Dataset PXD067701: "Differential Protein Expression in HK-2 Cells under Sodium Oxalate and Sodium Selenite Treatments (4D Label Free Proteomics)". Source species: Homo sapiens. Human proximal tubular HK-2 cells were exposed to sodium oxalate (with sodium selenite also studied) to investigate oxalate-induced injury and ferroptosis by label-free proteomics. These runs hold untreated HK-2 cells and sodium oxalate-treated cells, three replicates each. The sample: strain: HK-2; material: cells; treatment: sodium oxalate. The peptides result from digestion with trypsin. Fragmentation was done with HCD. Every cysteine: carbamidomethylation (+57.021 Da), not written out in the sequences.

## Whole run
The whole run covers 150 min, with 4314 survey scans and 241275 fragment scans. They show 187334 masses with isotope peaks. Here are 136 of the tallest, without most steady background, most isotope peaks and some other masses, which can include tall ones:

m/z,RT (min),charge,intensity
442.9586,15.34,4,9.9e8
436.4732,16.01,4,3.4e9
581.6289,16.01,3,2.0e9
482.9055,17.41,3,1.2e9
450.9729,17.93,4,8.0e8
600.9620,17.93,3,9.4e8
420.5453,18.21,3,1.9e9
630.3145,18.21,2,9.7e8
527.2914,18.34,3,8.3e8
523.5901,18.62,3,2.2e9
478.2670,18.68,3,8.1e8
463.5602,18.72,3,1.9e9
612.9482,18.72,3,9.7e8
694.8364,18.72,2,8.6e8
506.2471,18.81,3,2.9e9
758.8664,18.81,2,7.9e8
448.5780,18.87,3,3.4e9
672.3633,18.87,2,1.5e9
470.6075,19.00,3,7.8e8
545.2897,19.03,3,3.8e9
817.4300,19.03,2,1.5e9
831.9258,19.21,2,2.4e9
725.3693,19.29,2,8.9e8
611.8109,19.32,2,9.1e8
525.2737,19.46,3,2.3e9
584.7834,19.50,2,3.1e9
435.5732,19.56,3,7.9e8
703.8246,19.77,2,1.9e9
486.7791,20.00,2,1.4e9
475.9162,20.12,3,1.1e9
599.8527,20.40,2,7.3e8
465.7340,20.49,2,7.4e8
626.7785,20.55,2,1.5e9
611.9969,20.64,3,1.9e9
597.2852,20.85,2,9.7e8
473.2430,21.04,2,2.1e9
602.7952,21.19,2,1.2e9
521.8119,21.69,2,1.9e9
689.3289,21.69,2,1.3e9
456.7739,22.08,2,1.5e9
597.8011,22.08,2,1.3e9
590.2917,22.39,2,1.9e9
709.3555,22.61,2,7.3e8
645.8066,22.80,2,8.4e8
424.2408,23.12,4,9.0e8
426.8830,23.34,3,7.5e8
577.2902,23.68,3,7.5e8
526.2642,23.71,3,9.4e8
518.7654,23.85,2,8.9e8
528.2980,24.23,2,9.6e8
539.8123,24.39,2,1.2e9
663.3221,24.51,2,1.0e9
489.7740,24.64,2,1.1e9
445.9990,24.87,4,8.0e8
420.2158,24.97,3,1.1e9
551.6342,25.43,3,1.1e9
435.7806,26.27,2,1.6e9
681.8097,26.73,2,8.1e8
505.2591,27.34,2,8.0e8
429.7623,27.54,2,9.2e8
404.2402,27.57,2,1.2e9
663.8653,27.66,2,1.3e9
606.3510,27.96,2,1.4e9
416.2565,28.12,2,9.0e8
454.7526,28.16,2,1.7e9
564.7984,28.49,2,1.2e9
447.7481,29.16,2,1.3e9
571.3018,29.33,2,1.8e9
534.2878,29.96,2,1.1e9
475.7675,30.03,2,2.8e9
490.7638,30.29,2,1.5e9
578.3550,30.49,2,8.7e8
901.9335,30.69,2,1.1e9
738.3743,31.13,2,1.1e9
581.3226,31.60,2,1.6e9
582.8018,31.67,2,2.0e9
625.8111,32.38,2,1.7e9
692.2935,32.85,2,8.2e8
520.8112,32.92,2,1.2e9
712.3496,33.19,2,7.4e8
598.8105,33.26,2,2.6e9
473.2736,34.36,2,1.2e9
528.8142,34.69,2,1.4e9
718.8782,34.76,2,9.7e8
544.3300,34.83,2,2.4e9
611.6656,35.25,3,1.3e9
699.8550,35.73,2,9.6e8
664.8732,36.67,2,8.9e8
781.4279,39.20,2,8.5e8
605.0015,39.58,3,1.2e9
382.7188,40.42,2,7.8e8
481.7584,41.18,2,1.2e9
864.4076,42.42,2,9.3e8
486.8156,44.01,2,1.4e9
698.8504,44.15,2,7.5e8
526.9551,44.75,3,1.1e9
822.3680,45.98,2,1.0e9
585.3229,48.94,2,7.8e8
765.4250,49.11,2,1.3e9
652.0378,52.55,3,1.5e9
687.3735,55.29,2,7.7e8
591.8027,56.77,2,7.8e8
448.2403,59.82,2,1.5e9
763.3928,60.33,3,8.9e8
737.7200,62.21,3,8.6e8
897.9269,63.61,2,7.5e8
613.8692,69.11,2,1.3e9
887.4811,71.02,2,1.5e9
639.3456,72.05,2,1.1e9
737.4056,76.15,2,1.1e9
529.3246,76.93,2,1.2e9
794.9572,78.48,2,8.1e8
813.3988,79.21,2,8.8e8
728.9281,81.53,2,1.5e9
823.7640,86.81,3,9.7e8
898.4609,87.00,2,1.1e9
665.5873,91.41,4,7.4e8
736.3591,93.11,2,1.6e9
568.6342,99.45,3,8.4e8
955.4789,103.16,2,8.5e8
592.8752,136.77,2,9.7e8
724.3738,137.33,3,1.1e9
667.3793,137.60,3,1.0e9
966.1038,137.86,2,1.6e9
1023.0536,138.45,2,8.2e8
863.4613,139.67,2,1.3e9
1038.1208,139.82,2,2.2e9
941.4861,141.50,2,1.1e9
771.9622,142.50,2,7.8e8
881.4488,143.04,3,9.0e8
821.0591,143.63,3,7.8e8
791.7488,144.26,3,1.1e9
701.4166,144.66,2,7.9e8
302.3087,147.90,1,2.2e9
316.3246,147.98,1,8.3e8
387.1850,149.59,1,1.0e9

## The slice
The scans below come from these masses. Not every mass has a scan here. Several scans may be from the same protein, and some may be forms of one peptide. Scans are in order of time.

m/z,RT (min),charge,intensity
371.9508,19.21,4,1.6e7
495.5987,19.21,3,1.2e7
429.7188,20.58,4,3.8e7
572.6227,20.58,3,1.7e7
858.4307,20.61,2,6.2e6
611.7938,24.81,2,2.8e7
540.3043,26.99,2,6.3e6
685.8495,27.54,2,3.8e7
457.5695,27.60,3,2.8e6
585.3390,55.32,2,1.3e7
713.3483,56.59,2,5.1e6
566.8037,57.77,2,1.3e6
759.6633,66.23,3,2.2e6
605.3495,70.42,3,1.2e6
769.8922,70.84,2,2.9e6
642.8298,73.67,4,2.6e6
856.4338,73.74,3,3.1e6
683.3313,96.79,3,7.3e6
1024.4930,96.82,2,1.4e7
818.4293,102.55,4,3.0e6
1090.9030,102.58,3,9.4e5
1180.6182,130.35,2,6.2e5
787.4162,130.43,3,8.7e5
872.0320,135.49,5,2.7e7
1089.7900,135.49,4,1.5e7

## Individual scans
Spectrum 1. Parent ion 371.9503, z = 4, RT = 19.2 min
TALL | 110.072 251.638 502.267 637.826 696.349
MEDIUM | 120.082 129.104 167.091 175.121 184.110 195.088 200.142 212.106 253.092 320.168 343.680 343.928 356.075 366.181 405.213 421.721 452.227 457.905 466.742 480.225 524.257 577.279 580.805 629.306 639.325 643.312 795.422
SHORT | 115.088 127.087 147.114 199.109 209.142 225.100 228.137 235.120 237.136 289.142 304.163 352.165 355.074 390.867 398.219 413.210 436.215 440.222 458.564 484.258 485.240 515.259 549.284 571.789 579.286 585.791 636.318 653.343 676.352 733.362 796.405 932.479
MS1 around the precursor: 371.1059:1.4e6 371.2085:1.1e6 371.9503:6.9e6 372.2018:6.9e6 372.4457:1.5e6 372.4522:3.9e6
Peak identities: y1 +R (175.121) | y2 +E (304.163) | y3 +T (405.213) | y4 +P (502.267) | y4 2+ (251.638) | y5 +H (639.325) | y5 2+ (320.168) | y6 +G (696.349) | y7 +V (795.422) | y7 2+ (398.219) | y8 +H (932.479) | y8 2+ (466.742) | y9 2+ +D (524.257) | y10 2+ +L (580.805) | y11 2+ +N (637.826) | y12 3+ +P (457.905) | y12 4+ (343.680) | y4-H2O (484.258) | y4-NH3 (485.240) | y9-H2O 2+ (515.259) | y10-H2O 2+ (571.789) | y11-NH3 2+ (629.306) | internal PN-CO (184.110) | internal GH (195.088) | internal PT (199.109) | internal NL-CO (200.142) | internal HV-CO (209.142) | internal PN (212.106) | internal NL (228.137) | internal HP (235.120) | internal HV (237.136) | internal DHV (352.165) | internal LDH (366.181) | internal NLDH (480.225) | internal PNLDH (577.279) | internal PNLDHV (676.352) | H immonium (110.072) | y12 4+ 13C (343.928)
Best match: LPNLDHVGHPTER
Est. probability: 0.99
Other candidates: none close

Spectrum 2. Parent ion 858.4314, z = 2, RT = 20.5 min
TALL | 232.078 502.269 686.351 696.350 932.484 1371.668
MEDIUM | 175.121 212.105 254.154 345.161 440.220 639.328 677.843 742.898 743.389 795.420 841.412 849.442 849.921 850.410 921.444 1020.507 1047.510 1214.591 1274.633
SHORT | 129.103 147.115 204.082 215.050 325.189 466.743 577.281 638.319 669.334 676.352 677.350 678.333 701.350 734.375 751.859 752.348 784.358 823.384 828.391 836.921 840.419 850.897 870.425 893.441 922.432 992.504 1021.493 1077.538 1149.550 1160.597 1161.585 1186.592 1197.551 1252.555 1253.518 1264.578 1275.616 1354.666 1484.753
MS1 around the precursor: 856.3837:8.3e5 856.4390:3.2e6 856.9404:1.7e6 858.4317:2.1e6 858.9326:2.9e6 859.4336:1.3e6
Relative to scan 1, the neutral mass is about 231.08 Da heavier. The peaks in common include scan 1's y1, y4, y5, y6, y7, y8 and y8 2+.
Peak identities: y1 +R (175.121) | y4 +PTE (502.269) | y5 +H (639.328) | y6 +G (696.350) | y7 +V (795.420) | y8 +H (932.484) | y8 2+ (466.743) | y9 +D (1047.510) | y10 +L (1160.597) | y11 +N (1274.633) | y12 2+ +P (686.351) | y13 2+ +L (742.898) | b2 +AC (232.078) | b3 +L (345.161) | b8 (921.444) | b9 +V (1020.507) | b10 +G (1077.538) | b11 +H (1214.591) | y6-H2O (678.333) | y12-NH3 (1354.666) | y12-H2O 2+ (677.350) | y12-NH3 2+ (677.843) | y13-NH3 2+ (734.375) | b11-NH3 (1197.551) | a2 (204.082) | a8 (893.441) | a9 (992.504) | a11 (1186.592) | parent-NH3 2+ (849.921) | internal PN (212.105) | internal LPN (325.189) | internal PNLD (440.220) | internal PNLDH (577.281) | internal PNLDHV (676.352)
Best match: ACLPNLDHVGHPTER
Est. probability: 0.99
Other candidates: none close

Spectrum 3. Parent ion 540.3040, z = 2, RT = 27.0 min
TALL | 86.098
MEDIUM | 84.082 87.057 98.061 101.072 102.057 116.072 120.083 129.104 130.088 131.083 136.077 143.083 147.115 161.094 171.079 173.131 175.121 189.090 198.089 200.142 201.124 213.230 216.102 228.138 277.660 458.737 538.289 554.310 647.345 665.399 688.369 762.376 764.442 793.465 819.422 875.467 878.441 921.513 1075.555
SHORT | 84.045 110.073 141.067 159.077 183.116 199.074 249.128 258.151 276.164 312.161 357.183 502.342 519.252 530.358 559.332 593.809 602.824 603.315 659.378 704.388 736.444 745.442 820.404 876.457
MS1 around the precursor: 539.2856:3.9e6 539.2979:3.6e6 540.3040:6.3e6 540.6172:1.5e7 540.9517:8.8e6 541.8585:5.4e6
Peak identities: y1 +R (175.121) | y2 +T (276.164) | y4 +IL (502.342) | y5 +Y (665.399) | y6 +A (736.444) | y7 +G (793.465) | y9 +GA (921.513) | b2 +GT (159.077) | b3 +G (216.102) | y2-H2O (258.151) | b2-H2O (141.067) | b3-H2O (198.089) | a2 (131.083) | L/I immonium (86.098) | Y immonium (136.077)
Best match: GTGAGAYILTR
Est. probability: 0.99
Other candidates: none close

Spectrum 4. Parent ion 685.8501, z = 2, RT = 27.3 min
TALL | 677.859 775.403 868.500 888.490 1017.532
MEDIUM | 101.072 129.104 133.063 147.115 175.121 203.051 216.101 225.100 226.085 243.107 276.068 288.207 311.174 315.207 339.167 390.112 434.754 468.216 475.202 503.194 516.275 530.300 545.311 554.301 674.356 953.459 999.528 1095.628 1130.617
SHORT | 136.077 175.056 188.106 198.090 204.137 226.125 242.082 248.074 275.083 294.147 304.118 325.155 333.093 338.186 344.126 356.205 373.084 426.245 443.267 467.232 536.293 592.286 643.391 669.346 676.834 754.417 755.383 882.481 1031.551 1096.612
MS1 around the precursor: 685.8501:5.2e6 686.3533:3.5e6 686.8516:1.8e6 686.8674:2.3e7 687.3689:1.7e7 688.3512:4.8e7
Peak identities: y1 +K (147.115) | y3 +PA (315.207) | y4 +Q (443.267) | y5 +S (530.300) | y6 +I (643.391) | y8 +PQ (868.500) | y8 2+ (434.754) | y11 +GGL (1095.628) | b2 +DC (276.068) | b3 +G (333.093) | b4 +G (390.112) | b5 +L (503.194) | y1-H2O (129.104) | y4-NH3 (426.245) | y7-NH3 (754.417) | a2 (248.074) | a5 (475.202) | internal CGG (275.083) | internal PQISQ (554.301) | Q immonium (101.072)
Best match: DCGGLPQISQPAK
Est. probability: 0.99
Other candidates: none close

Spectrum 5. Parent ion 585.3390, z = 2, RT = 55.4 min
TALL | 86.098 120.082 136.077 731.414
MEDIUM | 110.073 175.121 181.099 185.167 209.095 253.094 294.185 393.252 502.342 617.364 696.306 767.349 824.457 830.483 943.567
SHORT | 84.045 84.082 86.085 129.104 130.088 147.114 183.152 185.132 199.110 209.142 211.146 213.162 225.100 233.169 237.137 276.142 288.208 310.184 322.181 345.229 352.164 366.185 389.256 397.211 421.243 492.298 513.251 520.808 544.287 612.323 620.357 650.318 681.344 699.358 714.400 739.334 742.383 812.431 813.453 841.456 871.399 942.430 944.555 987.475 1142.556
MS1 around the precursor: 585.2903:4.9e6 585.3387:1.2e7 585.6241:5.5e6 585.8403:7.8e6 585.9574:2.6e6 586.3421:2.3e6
Peak identities: y1 +R (175.121) | y2 +L (288.208) | y3 +T (389.256) | y4 +L (502.342) | y5 +D (617.364) | y6 +N (731.414) | y7 +V (830.483) | y8 +L (943.567) | y9 2+ +P (520.808) | y7-NH3 (813.453) | b2-H2O (209.095) | b3-H2O (322.181) | b6-H2O (650.318) | a2 (199.110) | internal PL-CO (183.152) | internal LV-CO (185.167) | internal PL (211.146) | internal LV (213.162) | E-H2O immonium (84.045) | L/I immonium (86.098)
Best match: EPLVNDLTLR
Est. probability: 0.99
Other candidates: none close

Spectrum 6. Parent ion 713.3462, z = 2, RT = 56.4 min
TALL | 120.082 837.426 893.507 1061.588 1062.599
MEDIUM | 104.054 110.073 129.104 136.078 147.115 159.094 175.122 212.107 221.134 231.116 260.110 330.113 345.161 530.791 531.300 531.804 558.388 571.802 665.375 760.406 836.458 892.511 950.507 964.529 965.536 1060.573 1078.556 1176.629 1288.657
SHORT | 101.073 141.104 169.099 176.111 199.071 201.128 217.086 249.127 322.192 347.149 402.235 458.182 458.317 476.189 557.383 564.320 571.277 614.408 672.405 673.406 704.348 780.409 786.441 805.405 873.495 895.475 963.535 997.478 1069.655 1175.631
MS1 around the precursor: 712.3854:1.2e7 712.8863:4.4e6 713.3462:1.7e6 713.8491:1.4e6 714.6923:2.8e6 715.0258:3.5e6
Peak identities: y1 +R (175.122) | y2 +F (322.192) | y4 +IE (564.320) | y5 +T (665.375) | y6 +D (780.409) | y7 +G (837.426) | y8 +I (950.507) | y9 +Q (1078.556) | b2 +ES (217.086) | b4 +MQ (476.189) | y9-H2O (1060.573) | y9-H2O 2+ (530.791) | b2-H2O (199.071) | b3-H2O (330.113) | b4-H2O (458.182) | parent-H2O 2+ (704.348) | Q immonium (101.073) | M immonium (104.054) | F immonium (120.082)
Best match: ESMQIGDTIEFR
Est. probability: 0.99
Other candidates: none close

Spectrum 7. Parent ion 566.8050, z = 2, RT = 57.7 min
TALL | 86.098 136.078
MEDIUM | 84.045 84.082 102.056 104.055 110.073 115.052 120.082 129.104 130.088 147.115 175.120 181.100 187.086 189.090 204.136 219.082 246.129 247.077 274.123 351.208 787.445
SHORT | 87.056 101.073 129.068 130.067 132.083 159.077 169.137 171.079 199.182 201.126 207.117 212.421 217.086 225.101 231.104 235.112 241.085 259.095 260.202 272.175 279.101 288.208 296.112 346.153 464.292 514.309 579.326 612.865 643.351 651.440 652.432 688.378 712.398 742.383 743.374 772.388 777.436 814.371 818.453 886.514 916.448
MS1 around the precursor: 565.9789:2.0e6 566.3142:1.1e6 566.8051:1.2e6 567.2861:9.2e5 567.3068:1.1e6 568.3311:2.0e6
Peak identities: y1 +K (147.115) | y2 +G (204.136) | y3 +F (351.208) | y4 +L (464.292) | y6 +SH (688.378) | y7 +V (787.445) | y8 +V (886.514) | b2 +DM (247.077) | b3 +V (346.153) | y1-H2O (129.104) | y1-NH3 (130.088) | a2 (219.082) | K-NH3 immonium (84.082) | L/I immonium (86.098) | M immonium (104.055) | H immonium (110.073) | F immonium (120.082)
Best match: DMVVSHLFGK
Est. probability: 0.99
Other candidates: none close

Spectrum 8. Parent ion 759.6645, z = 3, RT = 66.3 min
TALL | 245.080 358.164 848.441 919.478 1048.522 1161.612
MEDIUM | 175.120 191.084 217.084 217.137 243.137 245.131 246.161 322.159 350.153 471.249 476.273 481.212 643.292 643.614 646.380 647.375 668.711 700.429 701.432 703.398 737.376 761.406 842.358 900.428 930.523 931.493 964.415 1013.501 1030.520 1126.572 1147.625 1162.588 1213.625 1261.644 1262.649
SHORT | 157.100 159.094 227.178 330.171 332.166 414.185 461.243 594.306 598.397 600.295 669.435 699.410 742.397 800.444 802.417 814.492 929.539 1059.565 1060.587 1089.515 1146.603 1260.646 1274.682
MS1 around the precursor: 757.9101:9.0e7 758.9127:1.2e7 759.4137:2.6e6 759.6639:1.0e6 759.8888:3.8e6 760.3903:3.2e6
Peak identities: y4 (481.212) | y5 +I (594.306) | y10 (1089.515) | y15 2+ (842.358) | y17 2+ +PF (964.415) | b2 +YW (350.153) | a2 (322.159) | W immonium (159.094)
Best match: YWPFSMDCTGTEAHISSCK
Est. probability: 0.60
Other candidates: something unlisted - 0.40

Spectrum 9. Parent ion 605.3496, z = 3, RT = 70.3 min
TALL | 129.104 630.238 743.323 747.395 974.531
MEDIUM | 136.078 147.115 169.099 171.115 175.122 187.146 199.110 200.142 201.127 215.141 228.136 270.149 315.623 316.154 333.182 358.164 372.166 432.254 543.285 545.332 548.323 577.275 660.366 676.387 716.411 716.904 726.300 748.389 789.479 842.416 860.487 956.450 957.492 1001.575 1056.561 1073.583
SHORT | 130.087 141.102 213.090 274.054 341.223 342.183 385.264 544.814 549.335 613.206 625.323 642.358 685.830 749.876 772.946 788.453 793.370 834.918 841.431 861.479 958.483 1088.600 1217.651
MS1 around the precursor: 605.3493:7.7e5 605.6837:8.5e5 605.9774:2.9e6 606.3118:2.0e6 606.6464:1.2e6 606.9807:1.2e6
Peak identities: y1 +R (175.122) | y3 +PL (385.264) | y4 +Y (548.323) | y8 (1001.575) | y9 +S (1088.600) | y9 2+ (544.814) | y10 +E (1217.651) | y12 2+ +TL (716.411) | y13 2+ +I (772.946) | b2 +TP (199.110) | b3 +A (270.149) | a2 (171.115) | Y immonium (136.078)
Best match: TPAITLESPDIKYPLR
Est. probability: 0.90
Other candidates: none close

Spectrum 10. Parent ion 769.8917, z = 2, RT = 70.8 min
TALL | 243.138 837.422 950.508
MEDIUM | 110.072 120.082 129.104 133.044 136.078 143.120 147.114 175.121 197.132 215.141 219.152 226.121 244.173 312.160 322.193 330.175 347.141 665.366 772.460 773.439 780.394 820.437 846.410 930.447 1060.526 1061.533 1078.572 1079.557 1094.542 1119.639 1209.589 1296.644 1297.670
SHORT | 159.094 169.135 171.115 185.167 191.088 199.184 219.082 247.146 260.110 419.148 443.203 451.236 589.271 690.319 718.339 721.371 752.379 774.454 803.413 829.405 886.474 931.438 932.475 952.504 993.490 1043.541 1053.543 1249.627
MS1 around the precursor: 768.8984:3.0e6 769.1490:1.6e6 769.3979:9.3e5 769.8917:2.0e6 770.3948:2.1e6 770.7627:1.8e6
Against scan 6, the neutral mass is about 113.09 Da heavier. Recurring here: scan 6's y1, y2, y5, y6, y7, y8 and y9. Moved by the same mass: that scan's b2 to 330.175 (b3 here), b4 to 589.271 (b5 here).
Peak identities: y1 +R (175.121) | y2 +F (322.193) | y3 +E (451.236) | y5 +TI (665.366) | y6 +D (780.394) | y7 +G (837.422) | y8 +I (950.508) | y9 +Q (1078.572) | y11 +SM (1296.644) | b2 +LE (243.138) | b3 +S (330.175) | b5 +MQ (589.271) | y9-NH3 (1061.533) | b3-H2O (312.160) | b4-H2O (443.203) | a2 (215.141) | internal IG-CO (143.120) | internal IG (171.115) | internal SM-CO (191.088) | internal SM (219.082) | internal MQ (260.110) | internal SMQ (347.141) | F immonium (120.082)
Best match: LESMQIGDTIEFR
Est. probability: 0.99
Other candidates: none close

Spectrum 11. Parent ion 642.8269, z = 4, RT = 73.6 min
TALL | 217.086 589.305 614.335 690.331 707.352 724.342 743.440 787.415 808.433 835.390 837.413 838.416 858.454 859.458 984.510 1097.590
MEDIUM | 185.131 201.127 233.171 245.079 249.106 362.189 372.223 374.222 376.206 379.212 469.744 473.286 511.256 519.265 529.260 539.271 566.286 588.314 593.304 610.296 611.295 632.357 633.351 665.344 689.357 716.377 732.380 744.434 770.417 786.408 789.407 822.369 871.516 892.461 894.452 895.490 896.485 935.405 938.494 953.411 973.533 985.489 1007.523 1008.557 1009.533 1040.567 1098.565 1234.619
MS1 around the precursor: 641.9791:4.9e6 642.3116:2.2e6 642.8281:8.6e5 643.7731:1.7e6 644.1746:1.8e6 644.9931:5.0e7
Peak identities: y4 (539.271) | y5 +A (610.296) | y6 +N (724.342) | y7 +I (837.413) | y8 +F (984.510) | y9 +L (1097.590) | y10 +H (1234.619) | y14 2+ (808.433) | b3 +QHI (379.212) | b6 +VND (707.352) | b8 +MN[Deamidated] (953.411) | y11-H2O 2+ (665.344) | b3-NH3 (362.189) | b6-NH3 (690.331) | b8-H2O (935.405) | internal PGNLHL (632.357) | y7 13C (838.416)
Best match: QHIVNDMN[Deamidated]PGNLHLFINAYNSR
Est. probability: 0.55
Other candidates: QHIVN[Deamidated]DMNPGNLHLFINAYNSR - 0.30; something unlisted - 0.15
The fragments leave the site open.

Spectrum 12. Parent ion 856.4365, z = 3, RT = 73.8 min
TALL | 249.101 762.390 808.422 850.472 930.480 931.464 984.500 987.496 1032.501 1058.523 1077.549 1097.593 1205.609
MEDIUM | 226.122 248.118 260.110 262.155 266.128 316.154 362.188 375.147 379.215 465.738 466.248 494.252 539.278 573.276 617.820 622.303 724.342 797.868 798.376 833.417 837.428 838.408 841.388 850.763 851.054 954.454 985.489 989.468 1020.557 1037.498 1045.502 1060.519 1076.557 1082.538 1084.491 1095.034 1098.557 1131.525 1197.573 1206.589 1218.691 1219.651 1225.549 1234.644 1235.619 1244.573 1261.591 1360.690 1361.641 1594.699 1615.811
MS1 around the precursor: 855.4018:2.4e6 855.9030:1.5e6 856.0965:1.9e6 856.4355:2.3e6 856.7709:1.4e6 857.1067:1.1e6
Peak identities: y2 +SR (262.155) | y6 (724.342) | y7 +I (837.428) | y8 +F (984.500) | y9 +L (1097.593) | y10 +H (1234.644) | y10 2+ (617.820) | y14 (1615.811) | y14 2+ (808.422) | y18 2+ (1045.502) | y19 2+ +V (1095.034) | b2 +QH (266.128) | b3 +I (379.215) | b7 (838.408) | b2-H2O (248.118) | b2-NH3 (249.101) | b3-NH3 (362.188) | parent-NH3 3+ (850.763)
Best match: QHIVNDMNPGNLHLFINAYNSR
Est. probability: 0.90
Other candidates: none close

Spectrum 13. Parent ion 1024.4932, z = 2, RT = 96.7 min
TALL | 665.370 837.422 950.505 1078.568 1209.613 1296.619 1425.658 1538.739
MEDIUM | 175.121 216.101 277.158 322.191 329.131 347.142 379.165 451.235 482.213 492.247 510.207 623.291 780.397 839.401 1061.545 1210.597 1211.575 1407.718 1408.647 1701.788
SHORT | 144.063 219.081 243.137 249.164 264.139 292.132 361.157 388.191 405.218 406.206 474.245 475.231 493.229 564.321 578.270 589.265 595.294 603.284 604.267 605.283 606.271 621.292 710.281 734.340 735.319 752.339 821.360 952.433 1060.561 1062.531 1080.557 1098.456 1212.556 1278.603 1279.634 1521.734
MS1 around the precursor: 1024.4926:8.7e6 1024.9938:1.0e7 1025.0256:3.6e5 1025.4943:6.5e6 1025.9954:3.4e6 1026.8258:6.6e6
Against scan 10, this peptide measures about 509.20 Da heavier. Shared peaks include scan 10's y2, y3, y5, y6, y7, y8, y9 and y11. Moved by the same mass: that scan's b2 to 752.339 (b6 here), b5 to 1098.456 (b9 here).
Peak identities: y1 +R (175.121) | y2 +F (322.191) | y3 +E (451.235) | y4 +I (564.321) | y5 +T (665.370) | y6 +D (780.397) | y7 +G (837.422) | y8 +I (950.505) | y9 +Q (1078.568) | y10 +M (1209.613) | y11 +S (1296.619) | b2 +MS (219.081) | b3 +Q (347.142) | b4 +Y (510.207) | b5 +L (623.291) | b6 +E (752.339) | b9 +SMQ (1098.456) | b10 +I (1211.575) | y9-H2O (1060.561) | y9-NH3 (1061.545) | y11-NH3 (1279.634) | y12-NH3 (1408.647) | y13-NH3 (1521.734) | b3-H2O (329.131) | b5-H2O (605.283) | b5-NH3 (606.271) | b6-NH3 (735.319) | b7-H2O (821.360) | a4 (482.213) | a5 (595.294) | internal SQ (216.101) | internal LE (243.137) | internal YL-CO (249.164) | internal QY-CO (264.139) | internal YL (277.158) | internal QY (292.132) | internal SQY-H2O (361.157) | internal SQY (379.165) | internal QYL (405.218) | internal SQYL (492.247)
Best match: MSQYLESMQIGDTIEFR
Est. probability: 0.99
Other candidates: none close

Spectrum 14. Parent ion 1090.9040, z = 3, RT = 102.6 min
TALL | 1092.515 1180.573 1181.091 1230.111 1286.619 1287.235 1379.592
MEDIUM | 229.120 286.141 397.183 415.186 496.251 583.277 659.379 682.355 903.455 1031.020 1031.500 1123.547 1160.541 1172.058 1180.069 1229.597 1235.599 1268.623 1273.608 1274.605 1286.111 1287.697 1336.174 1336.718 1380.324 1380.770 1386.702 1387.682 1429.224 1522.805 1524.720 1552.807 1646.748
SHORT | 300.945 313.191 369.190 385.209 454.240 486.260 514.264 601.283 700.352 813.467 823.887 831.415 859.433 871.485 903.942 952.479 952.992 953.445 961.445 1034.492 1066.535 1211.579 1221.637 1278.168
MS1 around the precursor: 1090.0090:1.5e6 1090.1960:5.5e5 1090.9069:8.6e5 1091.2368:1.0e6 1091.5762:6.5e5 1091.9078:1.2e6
Peak identities: y5 (659.379) | y8 +CPD (1031.500) | y9 +E (1160.541) | y10 +L (1273.608) | y11 +L (1386.702) | y14 2+ +GHH (859.433) | y16 2+ +VS (952.479) | y21 2+ (1180.069) | y22 2+ +V (1229.597) | b2 +EV (229.120) | b3 +G (286.141) | b4 +E (415.186) | b6 +VS (601.283) | b7 +V (700.352) | b13 (1268.623) | b5-H2O (496.251) | b6-H2O (583.277) | b7-H2O (682.355) | b11-NH3 (1123.547) | internal VGEV (385.209) | y10 13C (1274.605)
Best match: EVGEVSVLVNNAGVVSGHHLLECPDELIER
Est. probability: 0.99
Other candidates: none close

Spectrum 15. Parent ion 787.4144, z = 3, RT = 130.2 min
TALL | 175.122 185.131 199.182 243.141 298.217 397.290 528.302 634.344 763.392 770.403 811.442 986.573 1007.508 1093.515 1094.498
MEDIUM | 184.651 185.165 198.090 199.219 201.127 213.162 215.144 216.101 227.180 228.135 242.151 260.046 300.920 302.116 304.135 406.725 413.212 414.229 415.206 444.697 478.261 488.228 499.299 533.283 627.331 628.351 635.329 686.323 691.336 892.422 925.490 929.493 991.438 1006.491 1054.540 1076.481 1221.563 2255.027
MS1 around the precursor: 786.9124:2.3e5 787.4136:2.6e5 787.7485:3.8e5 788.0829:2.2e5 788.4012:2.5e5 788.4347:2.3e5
Peak identities: y1 +R (175.122) | y5 (533.283) | y6 +T (634.344) | y7 +E (763.392) | y8 +E (892.422) | y9 +N (1006.491) | y10 +S (1093.515) | y11 +Q (1221.563) | b2 +AL (185.131) | b3 +L (298.217) | b4 +V (397.290) | y10-NH3 (1076.481) | internal LWD (415.206)
Best match: ALLVLWDINTQSNEETAGMVR
Est. probability: 0.90
Other candidates: none close

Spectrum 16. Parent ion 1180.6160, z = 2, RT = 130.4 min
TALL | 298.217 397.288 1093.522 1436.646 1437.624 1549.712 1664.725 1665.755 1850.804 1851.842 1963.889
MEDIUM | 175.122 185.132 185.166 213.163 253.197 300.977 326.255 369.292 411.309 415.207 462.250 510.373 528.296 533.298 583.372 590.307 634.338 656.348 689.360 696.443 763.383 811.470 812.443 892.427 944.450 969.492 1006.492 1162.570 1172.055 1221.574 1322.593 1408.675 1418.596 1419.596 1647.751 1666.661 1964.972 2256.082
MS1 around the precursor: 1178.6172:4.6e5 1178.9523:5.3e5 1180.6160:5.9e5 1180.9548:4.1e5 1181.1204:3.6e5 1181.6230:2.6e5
Same neutral mass as scan 15, in a different charge state and at about the same time. The peaks in common include that scan's b3, b4, y1, y6, y7, y8 and y11.
Peak identities: y1 +R (175.122) | y4 +GMV (462.250) | y6 +TA (634.338) | y7 +E (763.383) | y8 +E (892.427) | y11 +QSN (1221.574) | y12 +T (1322.593) | y13 +N (1436.646) | y14 +I (1549.712) | y15 +D (1664.725) | y16 +W (1850.804) | y17 +L (1963.889) | b3 +ALL (298.217) | b4 +V (397.288) | b5 +L (510.373) | b6 +W (696.443) | b7 +D (811.470) | y13-NH3 (1419.596) | y15-NH3 (1647.751)
Best match: ALLVLWDINTQSNEETAGMVR
Est. probability: 0.99
Other candidates: none close

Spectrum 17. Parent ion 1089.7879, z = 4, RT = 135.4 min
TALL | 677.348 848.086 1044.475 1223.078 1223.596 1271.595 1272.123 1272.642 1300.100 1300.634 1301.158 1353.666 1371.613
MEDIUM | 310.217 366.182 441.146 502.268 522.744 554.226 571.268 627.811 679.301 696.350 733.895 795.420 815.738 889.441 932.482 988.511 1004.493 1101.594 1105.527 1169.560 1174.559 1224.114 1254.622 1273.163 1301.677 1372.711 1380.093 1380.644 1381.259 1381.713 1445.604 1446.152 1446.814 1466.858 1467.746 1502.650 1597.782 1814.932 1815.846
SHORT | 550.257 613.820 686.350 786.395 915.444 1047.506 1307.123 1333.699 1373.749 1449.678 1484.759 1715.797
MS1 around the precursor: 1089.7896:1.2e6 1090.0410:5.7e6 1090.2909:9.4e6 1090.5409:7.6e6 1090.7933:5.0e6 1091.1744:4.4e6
Against scan 2, this peptide measures about 2640.27 Da heavier. Shared peaks include that scan's y4, y6, y7, y8, y9 and y12 2+.
Peak identities: y4 (502.268) | y6 +GH (696.350) | y7 +V (795.420) | y8 +H (932.482) | y9 +D (1047.506) | y12 2+ +PNL (686.350) | y13 +L (1484.759) | y20 2+ (1174.559) | y21 2+ +P (1223.078) | y21 3+ (815.738) | y22 3+ +P (848.086) | b3 +DHL (366.182) | b7 (786.395) | b9 +EE (1044.475) | b9 2+ (522.744) | b10 2+ +P (571.268) | b11 +L (1254.622) | b11 2+ (627.811) | b12 +V (1353.666) | b12 2+ (677.348) | b13 2+ +L (733.895) | b14 +M (1597.782) | y8-NH3 (915.444) | y13-NH3 (1467.746) | internal PLV (310.217) | internal PPPEE (550.257) | internal PPPEEE (679.301)
Best match: DHLPPPEEEPLVLMCGPPPMIQYACLPNLDHVGHPTER
Est. probability: 0.90
Other candidates: none close

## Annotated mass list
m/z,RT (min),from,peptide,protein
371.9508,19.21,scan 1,LPNLDHVGHPTER,CYB5R3
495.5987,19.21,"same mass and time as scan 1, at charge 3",LPNLDHVGHPTER,CYB5R3
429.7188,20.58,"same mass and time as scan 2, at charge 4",ACLPNLDHVGHPTER,CYB5R3
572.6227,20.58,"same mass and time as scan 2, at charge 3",ACLPNLDHVGHPTER,CYB5R3
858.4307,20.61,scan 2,ACLPNLDHVGHPTER,CYB5R3
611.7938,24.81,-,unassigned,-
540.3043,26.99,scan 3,GTGAGAYILTR,NDRG1
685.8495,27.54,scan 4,DCGGLPQISQPAK,NDRG1
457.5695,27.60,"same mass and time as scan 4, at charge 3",DCGGLPQISQPAK,NDRG1
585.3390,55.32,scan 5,EPLVNDLTLR,IKBIP
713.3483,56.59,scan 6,ESMQIGDTIEFR,CYB5R3
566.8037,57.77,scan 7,DMVVSHLFGK,NDRG1
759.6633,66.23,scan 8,YWPFSMDCTGTEAHISSCK (uncertain),"LOXL2, if the peptide is right"
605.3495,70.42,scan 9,TPAITLESPDIKYPLR,CYB5R3
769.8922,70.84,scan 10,LESMQIGDTIEFR,CYB5R3
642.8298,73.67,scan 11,QHIVNDMN[Deamidated]PGNLHLFINAYNSR (site uncertain),NDRG1
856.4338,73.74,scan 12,QHIVNDMNPGNLHLFINAYNSR,NDRG1
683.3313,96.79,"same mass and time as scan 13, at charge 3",MSQYLESMQIGDTIEFR,CYB5R3
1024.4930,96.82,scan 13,MSQYLESMQIGDTIEFR,CYB5R3
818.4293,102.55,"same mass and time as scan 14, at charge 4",EVGEVSVLVNNAGVVSGHHLLECPDELIER,RDH10
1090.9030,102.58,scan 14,EVGEVSVLVNNAGVVSGHHLLECPDELIER,RDH10
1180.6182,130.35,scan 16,ALLVLWDINTQSNEETAGMVR,RDH10
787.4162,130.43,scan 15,ALLVLWDINTQSNEETAGMVR,RDH10
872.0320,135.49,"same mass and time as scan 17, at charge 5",DHLPPPEEEPLVLMCGPPPMIQYACLPNLDHVGHPTER,CYB5R3
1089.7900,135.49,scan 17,DHLPPPEEEPLVLMCGPPPMIQYACLPNLDHVGHPTER,CYB5R3

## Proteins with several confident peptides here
- Scans 1, 2, 6, 9, 10, 13 and 17: 7 peptides of NADH-cytochrome b5 reductase 3 (CYB5R3, P00387). These scans cover residues 31-46, 127-143 and 260-297 of its 301 residues.
- Scans 3, 4, 7, 11 and 12: 4 peptides of Protein NDRG1 (NDRG1, Q92597). These scans cover residues 138-148, 189-198, 213-234 and 288-300 of its 394 residues.
- Scans 14, 15 and 16: 2 peptides of Retinol dehydrogenase 10 (RDH10, Q8IZV5). These scans cover residues 61-81 and 135-164 of its 341 residues.